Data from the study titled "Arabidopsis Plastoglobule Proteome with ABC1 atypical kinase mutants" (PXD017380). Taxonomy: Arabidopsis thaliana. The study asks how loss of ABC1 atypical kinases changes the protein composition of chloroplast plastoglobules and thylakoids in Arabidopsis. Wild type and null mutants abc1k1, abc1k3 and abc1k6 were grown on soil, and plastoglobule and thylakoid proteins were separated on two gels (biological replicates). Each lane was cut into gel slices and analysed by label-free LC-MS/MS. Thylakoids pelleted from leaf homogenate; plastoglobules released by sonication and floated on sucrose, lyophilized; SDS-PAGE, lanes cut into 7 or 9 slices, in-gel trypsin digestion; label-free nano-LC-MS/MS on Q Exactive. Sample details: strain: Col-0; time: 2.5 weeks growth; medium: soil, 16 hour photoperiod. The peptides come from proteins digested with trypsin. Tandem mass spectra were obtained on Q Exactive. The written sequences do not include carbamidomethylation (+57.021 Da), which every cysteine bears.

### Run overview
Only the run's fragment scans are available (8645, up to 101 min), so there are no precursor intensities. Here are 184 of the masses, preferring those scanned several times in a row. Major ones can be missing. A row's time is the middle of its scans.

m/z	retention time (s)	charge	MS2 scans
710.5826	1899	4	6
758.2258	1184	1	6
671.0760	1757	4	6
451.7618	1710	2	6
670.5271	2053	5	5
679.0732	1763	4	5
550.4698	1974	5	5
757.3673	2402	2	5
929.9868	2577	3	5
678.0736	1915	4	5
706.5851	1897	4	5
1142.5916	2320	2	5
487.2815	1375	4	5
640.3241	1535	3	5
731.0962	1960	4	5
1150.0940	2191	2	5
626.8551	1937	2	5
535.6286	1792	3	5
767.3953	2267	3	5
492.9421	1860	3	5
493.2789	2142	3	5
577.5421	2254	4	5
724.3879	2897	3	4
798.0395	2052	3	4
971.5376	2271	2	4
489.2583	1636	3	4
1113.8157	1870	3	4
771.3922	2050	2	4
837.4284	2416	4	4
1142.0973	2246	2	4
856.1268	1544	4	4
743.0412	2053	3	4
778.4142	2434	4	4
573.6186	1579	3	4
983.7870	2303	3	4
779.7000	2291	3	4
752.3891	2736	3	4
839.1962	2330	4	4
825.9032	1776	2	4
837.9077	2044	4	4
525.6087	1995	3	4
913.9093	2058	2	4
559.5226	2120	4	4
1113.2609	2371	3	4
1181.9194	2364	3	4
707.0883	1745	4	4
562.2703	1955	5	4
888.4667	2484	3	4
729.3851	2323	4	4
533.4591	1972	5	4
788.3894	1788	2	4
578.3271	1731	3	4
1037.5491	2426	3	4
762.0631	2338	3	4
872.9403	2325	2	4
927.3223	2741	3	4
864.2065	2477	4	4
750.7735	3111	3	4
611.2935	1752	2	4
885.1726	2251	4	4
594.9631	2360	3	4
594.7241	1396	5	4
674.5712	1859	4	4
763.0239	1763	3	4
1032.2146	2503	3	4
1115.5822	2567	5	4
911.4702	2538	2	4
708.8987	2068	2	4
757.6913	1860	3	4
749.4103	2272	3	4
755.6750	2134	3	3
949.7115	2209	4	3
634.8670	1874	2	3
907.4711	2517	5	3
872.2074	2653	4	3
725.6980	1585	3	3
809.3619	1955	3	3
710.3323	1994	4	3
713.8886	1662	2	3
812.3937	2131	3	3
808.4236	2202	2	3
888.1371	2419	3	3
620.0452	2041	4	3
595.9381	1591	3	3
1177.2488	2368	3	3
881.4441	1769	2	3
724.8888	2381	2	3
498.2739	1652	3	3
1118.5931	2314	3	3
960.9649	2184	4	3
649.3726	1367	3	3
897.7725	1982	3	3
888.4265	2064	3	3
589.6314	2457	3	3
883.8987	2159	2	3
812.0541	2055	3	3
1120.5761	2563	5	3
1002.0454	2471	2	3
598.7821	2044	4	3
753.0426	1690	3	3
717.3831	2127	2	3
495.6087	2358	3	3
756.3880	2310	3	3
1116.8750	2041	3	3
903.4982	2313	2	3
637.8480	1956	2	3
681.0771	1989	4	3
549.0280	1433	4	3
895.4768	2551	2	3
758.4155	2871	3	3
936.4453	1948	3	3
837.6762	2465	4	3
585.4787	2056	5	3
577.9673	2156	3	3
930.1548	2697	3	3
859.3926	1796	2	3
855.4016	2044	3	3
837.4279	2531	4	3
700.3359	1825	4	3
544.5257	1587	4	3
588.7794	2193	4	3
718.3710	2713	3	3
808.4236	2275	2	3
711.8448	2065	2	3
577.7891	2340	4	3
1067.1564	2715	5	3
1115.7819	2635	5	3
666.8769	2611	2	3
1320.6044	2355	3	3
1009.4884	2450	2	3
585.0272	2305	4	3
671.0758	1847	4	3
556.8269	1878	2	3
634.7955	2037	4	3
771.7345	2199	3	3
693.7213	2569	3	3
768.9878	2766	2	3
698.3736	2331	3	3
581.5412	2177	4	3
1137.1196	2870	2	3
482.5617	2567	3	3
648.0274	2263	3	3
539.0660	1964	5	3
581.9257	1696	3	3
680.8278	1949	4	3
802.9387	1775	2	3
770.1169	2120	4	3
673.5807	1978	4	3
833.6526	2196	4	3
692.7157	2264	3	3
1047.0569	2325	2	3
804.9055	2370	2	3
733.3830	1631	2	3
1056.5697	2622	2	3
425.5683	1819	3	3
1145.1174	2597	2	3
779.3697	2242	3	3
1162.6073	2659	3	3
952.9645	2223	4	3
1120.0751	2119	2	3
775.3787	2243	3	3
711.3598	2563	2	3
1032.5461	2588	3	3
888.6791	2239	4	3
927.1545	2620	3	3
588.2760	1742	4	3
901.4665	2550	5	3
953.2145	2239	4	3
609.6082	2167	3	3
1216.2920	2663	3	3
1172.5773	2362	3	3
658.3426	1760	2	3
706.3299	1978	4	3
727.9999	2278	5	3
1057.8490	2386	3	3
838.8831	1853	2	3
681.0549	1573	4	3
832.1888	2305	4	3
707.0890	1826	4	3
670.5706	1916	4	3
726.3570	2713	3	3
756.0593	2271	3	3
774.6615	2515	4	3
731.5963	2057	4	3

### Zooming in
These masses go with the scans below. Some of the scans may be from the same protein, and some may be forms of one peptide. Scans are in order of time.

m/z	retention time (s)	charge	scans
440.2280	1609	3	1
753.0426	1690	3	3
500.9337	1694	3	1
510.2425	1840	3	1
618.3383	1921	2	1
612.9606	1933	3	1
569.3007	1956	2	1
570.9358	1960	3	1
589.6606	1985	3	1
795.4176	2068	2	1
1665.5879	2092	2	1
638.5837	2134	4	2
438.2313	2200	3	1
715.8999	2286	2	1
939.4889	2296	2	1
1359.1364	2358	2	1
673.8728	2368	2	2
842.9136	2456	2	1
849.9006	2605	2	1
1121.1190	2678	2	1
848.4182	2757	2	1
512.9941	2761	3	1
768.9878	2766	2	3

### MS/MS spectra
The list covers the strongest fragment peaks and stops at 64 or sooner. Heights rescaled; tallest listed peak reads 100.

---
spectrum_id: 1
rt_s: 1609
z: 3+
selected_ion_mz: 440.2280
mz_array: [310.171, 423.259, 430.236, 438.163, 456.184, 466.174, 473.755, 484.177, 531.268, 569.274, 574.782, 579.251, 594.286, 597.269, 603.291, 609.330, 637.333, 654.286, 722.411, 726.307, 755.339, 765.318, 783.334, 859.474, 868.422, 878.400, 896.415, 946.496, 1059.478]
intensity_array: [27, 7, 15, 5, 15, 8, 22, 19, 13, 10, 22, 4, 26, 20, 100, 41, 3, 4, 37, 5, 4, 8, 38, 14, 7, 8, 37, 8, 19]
Peak annotations: 310.171 (y2); 423.259 (y3); 609.330 (y5); 722.411 (y6); 859.474 (y7); 430.236 (y7++); 946.496 (y8); 473.755 (y8++); 531.268 (y9++); 574.782 (y10++); 603.291 (y11++); 597.269 (b6); 896.415 (b9); 594.286 (y11-H2O++); 579.251 (b6-H2O); 878.400 (b9-H2O); 868.422 (a9)
Best match: IGSDSHIGEIYK
Certainty: confident
Source protein: Ferredoxin--nitrite reductase, chloroplastic (NIR1, Q39161)

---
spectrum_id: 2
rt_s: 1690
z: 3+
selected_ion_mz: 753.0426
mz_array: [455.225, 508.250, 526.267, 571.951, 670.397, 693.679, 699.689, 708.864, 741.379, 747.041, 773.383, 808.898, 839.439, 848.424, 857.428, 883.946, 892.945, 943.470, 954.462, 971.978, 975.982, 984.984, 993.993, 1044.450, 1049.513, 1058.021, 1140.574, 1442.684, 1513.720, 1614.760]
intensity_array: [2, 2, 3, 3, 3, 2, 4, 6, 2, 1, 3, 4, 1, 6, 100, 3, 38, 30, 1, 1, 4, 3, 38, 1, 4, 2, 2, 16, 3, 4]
Peak annotations: 670.397 (y5); 708.864 (y13++); 773.383 (y14++); 808.898 (y15++); 857.428 (y16++); 892.945 (y17++); 943.470 (y18++); 993.993 (y19++); 1058.021 (y20++); 839.439 (y7-NH3); 954.462 (y8-NH3); 1140.574 (y10-NH3); 848.424 (y16-H2O++); 883.946 (y17-H2O++); 984.984 (y19-H2O++); 1049.513 (y20-NH3++); 455.225 (b5-H2O); 526.267 (b6-H2O); 747.041 (precursor-H2O+++)
Best match: AAQTTAPAESTASVDADRLEPR
Certainty: probable
Source protein: Ferredoxin--nitrite reductase, chloroplastic (NIR1, Q39161)

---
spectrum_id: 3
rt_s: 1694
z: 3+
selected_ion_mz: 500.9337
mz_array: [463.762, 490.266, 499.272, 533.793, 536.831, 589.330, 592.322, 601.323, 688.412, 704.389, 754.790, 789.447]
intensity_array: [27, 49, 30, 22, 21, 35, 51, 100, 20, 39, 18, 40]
Peak annotations: 490.266 (y4); 589.330 (y5); 688.412 (y6); 789.447 (y7); 463.762 (y8++); 499.272 (y9++); 601.323 (y11++); 592.322 (y11-H2O++)
Best match: EGLGFAHTVVSQQK
Certainty: confident
Source protein: Monodehydroascorbate reductase 4, peroxisomal (MDAR4, Q9LK94)

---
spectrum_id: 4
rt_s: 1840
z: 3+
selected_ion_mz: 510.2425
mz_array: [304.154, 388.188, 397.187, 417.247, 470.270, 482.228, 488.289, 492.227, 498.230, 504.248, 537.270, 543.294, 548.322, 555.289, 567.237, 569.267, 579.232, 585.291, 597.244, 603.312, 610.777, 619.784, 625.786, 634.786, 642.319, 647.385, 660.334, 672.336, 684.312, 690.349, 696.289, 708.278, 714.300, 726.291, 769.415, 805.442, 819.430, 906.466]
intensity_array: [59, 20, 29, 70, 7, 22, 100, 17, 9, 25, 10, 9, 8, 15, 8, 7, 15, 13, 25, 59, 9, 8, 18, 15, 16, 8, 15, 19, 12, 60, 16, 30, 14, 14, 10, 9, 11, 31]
Peak annotations: 417.247 (y3); 488.289 (y4); 603.312 (y5); 690.349 (y6); 482.228 (b4); 597.244 (b5); 726.291 (b6); 470.270 (y4-H2O); 585.291 (y5-H2O); 672.336 (y6-H2O); 579.232 (b5-H2O); 708.278 (b6-H2O)
Best match: EISKDEISDALER with an aluminium ion in place of three protons (+23.958 Da); the site is not settled
Certainty: probable
Source protein: ATP-dependent zinc metalloprotease FTSH 5, chloroplastic (FTSH5, Q9FH02) (or a close relative)

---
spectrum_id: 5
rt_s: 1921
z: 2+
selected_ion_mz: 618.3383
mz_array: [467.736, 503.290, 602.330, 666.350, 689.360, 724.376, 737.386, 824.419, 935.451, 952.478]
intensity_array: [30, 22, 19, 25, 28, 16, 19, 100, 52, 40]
Peak annotations: 666.350 (y5); 737.386 (y6); 824.419 (y7); 952.478 (y8); 935.451 (y8-NH3); 467.736 (y8-H2O++)
Best match: GLIQSAYDIQK
Certainty: confident
Source protein: Endoribonuclease YBEY, chloroplastic (YBEY, Q8L5Z4)

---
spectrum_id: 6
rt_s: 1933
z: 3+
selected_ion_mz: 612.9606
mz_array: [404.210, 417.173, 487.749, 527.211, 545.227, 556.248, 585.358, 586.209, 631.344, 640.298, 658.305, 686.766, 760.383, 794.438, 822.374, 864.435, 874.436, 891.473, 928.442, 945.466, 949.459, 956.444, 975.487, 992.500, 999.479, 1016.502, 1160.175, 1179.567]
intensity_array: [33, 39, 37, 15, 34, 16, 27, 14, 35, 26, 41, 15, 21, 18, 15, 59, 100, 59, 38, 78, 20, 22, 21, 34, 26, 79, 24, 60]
Peak annotations: 404.210 (y3); 631.344 (y5); 760.383 (y6); 874.436 (y7); 945.466 (y8); 1016.502 (y9); 1179.567 (y10); 545.227 (b5); 658.305 (b6); 928.442 (y8-NH3); 999.479 (y9-NH3); 527.211 (b5-H2O); 640.298 (b6-H2O)
Best match: DTAEQIYAANENLQEK
Certainty: confident
Source protein: Acetyl-coenzyme A carboxylase carboxyl transferase subunit alpha, chloroplastic (CAC3, Q9LD43)

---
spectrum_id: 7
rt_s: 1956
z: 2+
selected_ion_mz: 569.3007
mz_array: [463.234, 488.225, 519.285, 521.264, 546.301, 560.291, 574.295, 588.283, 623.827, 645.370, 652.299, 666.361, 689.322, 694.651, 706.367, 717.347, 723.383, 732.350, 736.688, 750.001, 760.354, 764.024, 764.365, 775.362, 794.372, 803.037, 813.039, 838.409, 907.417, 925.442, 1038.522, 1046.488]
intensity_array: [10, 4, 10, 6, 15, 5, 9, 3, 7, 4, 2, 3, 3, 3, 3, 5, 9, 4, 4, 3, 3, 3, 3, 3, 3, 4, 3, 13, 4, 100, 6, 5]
Peak annotations: 519.285 (y5); 666.361 (y6); 723.383 (y7); 838.409 (y8); 925.442 (y9); 1038.522 (y10); 689.322 (b7-NH3); 775.362 (b8-H2O); 560.291 (precursor-H2O++)
Best match: VLSN(+0.98)GFSSLGR
Certainty: confident
Source protein: Ribonuclease J (RNJ, Q84W56)

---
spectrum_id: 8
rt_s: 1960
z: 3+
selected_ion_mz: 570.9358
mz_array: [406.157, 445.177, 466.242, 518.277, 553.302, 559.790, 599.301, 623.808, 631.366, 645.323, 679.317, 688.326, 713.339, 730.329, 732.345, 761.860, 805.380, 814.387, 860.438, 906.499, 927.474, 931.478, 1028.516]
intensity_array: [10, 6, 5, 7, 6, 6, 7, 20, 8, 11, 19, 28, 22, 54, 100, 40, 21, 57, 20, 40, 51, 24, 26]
Peak annotations: none
Best match: no reliable match

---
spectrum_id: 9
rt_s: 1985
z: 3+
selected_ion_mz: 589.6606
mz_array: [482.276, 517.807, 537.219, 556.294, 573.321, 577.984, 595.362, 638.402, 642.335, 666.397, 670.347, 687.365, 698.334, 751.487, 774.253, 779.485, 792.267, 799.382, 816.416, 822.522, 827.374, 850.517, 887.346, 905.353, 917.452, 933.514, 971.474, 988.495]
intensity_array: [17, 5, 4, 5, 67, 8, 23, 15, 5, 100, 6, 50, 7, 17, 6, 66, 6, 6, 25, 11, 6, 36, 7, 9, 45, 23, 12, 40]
Peak annotations: 573.321 (y5); 687.365 (y6); 816.416 (y7); 917.452 (y8); 988.495 (y9); 482.276 (b4); 595.362 (b5); 666.397 (b6); 779.485 (b7); 850.517 (b8); 556.294 (y5-NH3); 670.347 (y6-NH3); 799.382 (y7-NH3); 971.474 (y9-NH3); 638.402 (a6); 751.487 (a7); 822.522 (a8)
Best match: RPEVIAIATENPMAVR
Certainty: confident
Source protein: Ribonuclease J (RNJ, Q84W56)

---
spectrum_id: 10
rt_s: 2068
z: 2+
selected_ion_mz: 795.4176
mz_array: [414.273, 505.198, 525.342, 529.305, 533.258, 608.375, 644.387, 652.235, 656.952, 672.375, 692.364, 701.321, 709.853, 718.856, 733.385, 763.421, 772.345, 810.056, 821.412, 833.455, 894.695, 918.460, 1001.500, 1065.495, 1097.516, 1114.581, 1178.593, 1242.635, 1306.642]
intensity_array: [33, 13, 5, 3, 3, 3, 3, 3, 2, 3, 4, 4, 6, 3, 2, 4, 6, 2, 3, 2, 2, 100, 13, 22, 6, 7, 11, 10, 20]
Peak annotations: 414.273 (y4); 529.305 (y5); 692.364 (y6); 821.412 (y7); 918.460 (y8); 1065.495 (y9); 533.258 (y9++); 1178.593 (y10); 1306.642 (y12); 525.342 (b6); 672.375 (b7); 1001.500 (y9-CH4SO); 1114.581 (y10-CH4SO); 1242.635 (y12-CH4SO); 608.375 (b7-CH4SO); 644.387 (a7); 763.421 (precursor-CH4SO++); 505.198 (int(PEYD)); 701.321 (int(PEYDPV))
Best match: ALVGALM(+15.99)PEYDPVAK
Certainty: confident
Source protein: ATP-dependent zinc metalloprotease FTSH 5, chloroplastic (FTSH5, Q9FH02) (or a close relative)

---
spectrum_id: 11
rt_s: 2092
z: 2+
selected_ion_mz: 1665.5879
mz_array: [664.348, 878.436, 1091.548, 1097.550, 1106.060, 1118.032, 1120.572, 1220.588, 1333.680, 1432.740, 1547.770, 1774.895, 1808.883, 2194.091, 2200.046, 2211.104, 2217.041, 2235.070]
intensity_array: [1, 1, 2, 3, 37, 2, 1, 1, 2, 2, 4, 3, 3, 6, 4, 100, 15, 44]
Peak annotations: none
Best match: unknown

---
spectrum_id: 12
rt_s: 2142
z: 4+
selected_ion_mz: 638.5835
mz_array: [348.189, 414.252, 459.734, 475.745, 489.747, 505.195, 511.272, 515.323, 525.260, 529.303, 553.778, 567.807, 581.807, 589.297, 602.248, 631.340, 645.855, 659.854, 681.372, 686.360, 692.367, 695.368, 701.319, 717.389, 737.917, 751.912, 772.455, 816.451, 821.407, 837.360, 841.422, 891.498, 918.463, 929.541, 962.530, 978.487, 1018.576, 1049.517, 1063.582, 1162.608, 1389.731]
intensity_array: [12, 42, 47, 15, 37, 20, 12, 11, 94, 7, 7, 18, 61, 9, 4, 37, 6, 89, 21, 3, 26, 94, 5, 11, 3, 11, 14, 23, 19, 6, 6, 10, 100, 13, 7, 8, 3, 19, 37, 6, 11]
Compared with scan 10, this peptide measures about 961.48 Da heavier. The peaks in common include scan 10's y5, y6, y7 and y8.
Peak annotations: 529.303 (y5); 692.367 (y6); 821.407 (y7); 918.463 (y8); 459.734 (y8++); 841.422 (b8); 978.487 (b9); 489.747 (b9++); 1049.517 (b10); 525.260 (b10++); 1162.608 (b11); 581.807 (b11++); 631.340 (b12++); 659.854 (b13++); 1389.731 (b14); 695.368 (b14++); 751.912 (b15++); 686.360 (b14-H2O++); 505.195 (int(PEYD)); 602.248 (int(PEYDP)); 701.319 (int(PEYDPV))
Best match: LVAYHEAGHALVGALMPEYDPVAK
Certainty: confident
Source protein: ATP-dependent zinc metalloprotease FTSH 5, chloroplastic (FTSH5, Q9FH02) (or a close relative)

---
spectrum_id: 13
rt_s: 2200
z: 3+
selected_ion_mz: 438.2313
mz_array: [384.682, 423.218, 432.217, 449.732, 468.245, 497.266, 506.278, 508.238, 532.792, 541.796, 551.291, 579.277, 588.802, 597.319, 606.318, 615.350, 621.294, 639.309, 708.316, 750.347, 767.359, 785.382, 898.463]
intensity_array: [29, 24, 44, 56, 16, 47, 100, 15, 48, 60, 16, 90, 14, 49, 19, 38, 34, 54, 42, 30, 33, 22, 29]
Peak annotations: 785.382 (y6); 898.463 (y7); 449.732 (y7++); 506.278 (y8++); 541.796 (y9++); 606.318 (y10++); 639.309 (y5-H2O); 384.682 (y6-NH3++); 532.792 (y9-H2O++); 508.238 (int(LLQE(+23.96)))
Best match: TEALLQEPFLK with an aluminium ion in place of three protons (+23.958 Da); the site is not settled
Certainty: probable
Source protein: Ferredoxin--nitrite reductase, chloroplastic (NIR1, Q39161)

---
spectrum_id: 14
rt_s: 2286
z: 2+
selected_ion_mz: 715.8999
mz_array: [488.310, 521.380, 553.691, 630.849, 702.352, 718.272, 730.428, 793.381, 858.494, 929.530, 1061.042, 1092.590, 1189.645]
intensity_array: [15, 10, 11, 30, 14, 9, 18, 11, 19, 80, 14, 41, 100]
Peak annotations: 488.310 (y4); 730.428 (y6); 858.494 (y7); 929.530 (y8); 1092.590 (y9); 1189.645 (y10); 630.849 (y11++)
Best match: VAAPYAQELLDLK
Certainty: confident
Source protein: Protein ACTIVITY OF BC1 COMPLEX KINASE 7, chloroplastic (ABC1K7, B9DGY1)

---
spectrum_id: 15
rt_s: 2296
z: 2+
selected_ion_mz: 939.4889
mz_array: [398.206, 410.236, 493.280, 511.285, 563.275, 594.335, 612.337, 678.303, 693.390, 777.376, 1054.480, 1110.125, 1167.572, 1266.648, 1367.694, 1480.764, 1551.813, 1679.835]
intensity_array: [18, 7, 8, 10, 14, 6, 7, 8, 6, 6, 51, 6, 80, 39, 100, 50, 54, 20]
Peak annotations: 563.275 (y5); 678.303 (y6); 777.376 (y7); 1054.480 (y9); 1167.572 (y10); 1266.648 (y11); 1367.694 (y12); 1480.764 (y13); 1551.813 (y14); 1679.835 (y15); 398.206 (b4); 511.285 (b5); 612.337 (b6); 493.280 (b5-H2O); 594.335 (b6-H2O); 693.390 (b7-H2O)
Best match: TPQALTVINYVDATESR
Certainty: confident
Source protein: L-ascorbate oxidase (AAO, Q8LPL3)

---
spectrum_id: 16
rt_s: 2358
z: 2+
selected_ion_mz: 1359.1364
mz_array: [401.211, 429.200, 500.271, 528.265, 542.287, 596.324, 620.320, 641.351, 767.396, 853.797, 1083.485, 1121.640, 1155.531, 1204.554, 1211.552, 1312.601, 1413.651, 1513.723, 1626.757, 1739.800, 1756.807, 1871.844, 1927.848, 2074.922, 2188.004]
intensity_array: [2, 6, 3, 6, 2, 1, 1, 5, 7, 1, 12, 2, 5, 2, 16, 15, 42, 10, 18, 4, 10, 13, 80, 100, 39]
Peak annotations: none
Best match: unidentified

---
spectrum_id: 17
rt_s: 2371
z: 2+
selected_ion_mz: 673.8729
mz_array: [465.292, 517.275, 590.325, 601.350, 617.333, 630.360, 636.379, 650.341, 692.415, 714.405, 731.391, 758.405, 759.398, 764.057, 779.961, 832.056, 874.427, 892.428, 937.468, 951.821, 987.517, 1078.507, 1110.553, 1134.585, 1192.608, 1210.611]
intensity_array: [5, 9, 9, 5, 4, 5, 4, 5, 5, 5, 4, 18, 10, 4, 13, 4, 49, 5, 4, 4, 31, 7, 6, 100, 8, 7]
Peak annotations: 517.275 (y5); 630.360 (y6); 759.398 (y7); 874.427 (y8); 987.517 (y9); 1134.585 (y10); 617.333 (y11++)
Best match: IVFIDEIDAVGR
Certainty: confident
Source protein: ATP-dependent zinc metalloprotease FTSH 5, chloroplastic (FTSH5, Q9FH02) (or a close relative)

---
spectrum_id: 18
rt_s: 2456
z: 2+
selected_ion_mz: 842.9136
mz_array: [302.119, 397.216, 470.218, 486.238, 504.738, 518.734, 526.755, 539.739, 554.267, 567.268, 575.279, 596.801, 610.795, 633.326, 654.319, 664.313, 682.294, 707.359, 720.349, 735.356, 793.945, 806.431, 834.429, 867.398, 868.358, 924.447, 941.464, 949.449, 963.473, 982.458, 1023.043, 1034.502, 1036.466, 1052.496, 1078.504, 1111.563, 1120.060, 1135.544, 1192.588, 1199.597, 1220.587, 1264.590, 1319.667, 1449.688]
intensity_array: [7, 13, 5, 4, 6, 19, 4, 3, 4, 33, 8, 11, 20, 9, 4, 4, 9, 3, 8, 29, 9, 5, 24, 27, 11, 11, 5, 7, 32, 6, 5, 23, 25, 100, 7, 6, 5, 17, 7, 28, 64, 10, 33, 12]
Peak annotations: none
Best match: unassigned

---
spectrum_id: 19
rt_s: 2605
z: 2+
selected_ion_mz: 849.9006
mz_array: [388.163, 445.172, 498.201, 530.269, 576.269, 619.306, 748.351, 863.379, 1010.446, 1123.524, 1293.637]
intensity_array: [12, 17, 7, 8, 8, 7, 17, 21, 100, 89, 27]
Peak annotations: 619.306 (y5); 748.351 (y6); 863.379 (y7); 1010.446 (y8); 1123.524 (y9); 1293.637 (y11); 576.269 (b5); 445.172 (b4-H2O)
Best match: EEFGLIFDELDDTR
Certainty: probable
Source protein: Two pore calcium channel protein 1 (TPC1, Q94KI8)

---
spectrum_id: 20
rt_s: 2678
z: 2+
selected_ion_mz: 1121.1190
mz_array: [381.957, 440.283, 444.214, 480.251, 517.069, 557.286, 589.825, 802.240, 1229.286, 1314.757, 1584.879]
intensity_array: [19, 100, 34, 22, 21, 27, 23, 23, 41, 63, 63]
Peak annotations: 440.283 (y4); 1584.879 (y15); 444.214 (b5); 557.286 (b6)
Best match: ALDSGIVAQAALDVFTVEPPVK via the M+1 peak
Certainty: possible
Source protein: D-3-phosphoglycerate dehydrogenase 3, chloroplastic (PGDH3, Q9LT69), if the peptide is right

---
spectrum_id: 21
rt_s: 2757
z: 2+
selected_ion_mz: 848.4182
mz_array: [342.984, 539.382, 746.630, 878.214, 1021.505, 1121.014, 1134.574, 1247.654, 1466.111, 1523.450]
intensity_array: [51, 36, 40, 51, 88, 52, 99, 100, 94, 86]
Peak annotations: 1021.505 (y9); 1134.574 (y10); 1247.654 (y11)
Best match: MMWLIDELGVEGFR
Certainty: possible
Source protein: Ferredoxin--nitrite reductase, chloroplastic (NIR1, Q39161), if the peptide is right

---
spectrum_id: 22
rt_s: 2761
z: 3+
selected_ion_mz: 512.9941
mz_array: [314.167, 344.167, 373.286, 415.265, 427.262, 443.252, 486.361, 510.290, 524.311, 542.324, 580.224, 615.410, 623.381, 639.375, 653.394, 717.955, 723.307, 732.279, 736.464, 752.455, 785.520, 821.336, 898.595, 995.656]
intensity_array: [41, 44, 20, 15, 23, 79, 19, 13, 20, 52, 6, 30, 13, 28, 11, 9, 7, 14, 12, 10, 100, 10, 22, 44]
Peak annotations: 373.286 (y3); 486.361 (y4); 615.410 (y5); 785.520 (y7); 898.595 (y8); 995.656 (y9); 443.252 (b4); 542.324 (b5); 639.375 (b6); 752.455 (b7); 524.311 (b5-H2O); 623.381 (int(PLVAEI))
Best match: VTELVPLVAEILIK
Certainty: confident
Source protein: Ferredoxin--nitrite reductase, chloroplastic (NIR1, Q39161)

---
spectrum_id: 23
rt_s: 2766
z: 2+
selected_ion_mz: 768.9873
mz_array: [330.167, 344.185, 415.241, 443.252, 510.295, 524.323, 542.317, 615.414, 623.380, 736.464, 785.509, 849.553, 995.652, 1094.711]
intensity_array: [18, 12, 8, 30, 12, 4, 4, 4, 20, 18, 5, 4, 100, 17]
The same neutral mass as scan 22, at another charge and at about the same time. Shared peaks include scan 22's b4, b5, y5, y7 and y9.
Peak annotations: 615.414 (y5); 785.509 (y7); 995.652 (y9); 1094.711 (y10); 330.167 (b3); 443.252 (b4); 542.317 (b5); 344.185 (int(TEL)); 510.295 (int(PLVAE)); 623.380 (int(PLVAEI))
Best match: VTELVPLVAEILIK
Certainty: probable
Source protein: Ferredoxin--nitrite reductase, chloroplastic (NIR1, Q39161)

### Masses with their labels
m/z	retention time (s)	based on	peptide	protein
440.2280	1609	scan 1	IGSDSHIGEIYK	NIR1
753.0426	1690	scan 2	AAQTTAPAESTASVDADRLEPR	NIR1
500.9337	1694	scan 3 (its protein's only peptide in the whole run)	EGLGFAHTVVSQQK	MDAR4 (rests on one peptide)
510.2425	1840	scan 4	EISKDEISDALER plus an aluminium ion in place of three protons (+23.958 Da), site not determined	FTSH5 (or a close relative)
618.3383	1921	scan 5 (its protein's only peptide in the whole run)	GLIQSAYDIQK	YBEY (rests on one peptide)
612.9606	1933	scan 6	DTAEQIYAANENLQEK	CAC3
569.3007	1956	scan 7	VLSN(+0.98)GFSSLGR	RNJ
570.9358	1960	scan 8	unknown	-
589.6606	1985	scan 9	RPEVIAIATENPMAVR	RNJ
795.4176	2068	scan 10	ALVGALM(+15.99)PEYDPVAK	FTSH5 (or a close relative)
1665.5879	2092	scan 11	unknown	-
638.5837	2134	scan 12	LVAYHEAGHALVGALMPEYDPVAK	FTSH5 (or a close relative)
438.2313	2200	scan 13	TEALLQEPFLK with an aluminium ion in place of three protons (+23.958 Da); the site is not settled	NIR1
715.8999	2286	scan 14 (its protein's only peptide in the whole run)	VAAPYAQELLDLK	ABC1K7 (rests on one peptide)
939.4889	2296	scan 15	TPQALTVINYVDATESR	AAO
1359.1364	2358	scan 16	unknown	-
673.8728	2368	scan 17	IVFIDEIDAVGR	FTSH5 (or a close relative)
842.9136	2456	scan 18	unknown	-
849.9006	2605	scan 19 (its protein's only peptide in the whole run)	EEFGLIFDELDDTR	TPC1 (rests on one peptide)
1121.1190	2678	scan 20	ALDSGIVAQAALDVFTVEPPVK via the M+1 peak (uncertain)	PGDH3, if the peptide is right
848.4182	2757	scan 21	MMWLIDELGVEGFR (uncertain)	NIR1, if the peptide is right
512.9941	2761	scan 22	VTELVPLVAEILIK	NIR1
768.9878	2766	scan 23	VTELVPLVAEILIK	NIR1

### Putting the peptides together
- Scans 1, 2, 13, 22 and 23: 4 peptides of Ferredoxin--nitrite reductase, chloroplastic (NIR1, Q39161). These scans cover residues 28-49, 437-447, 543-554 and 559-572 of its 586 residues. Scan 21 may belong here too.
- Scans 4, 10, 12 and 17: 4 peptides of ATP-dependent zinc metalloprotease FTSH 5, chloroplastic (FTSH5, Q9FH02). These scans cover residues 345-356, 477-489 and 508-531 of its 704 residues. Each could also come from a close relative.
- Scans 7 and 9: 2 peptides of Ribonuclease J (RNJ, Q84W56). These scans cover residues 534-544 and 655-670 of its 911 residues.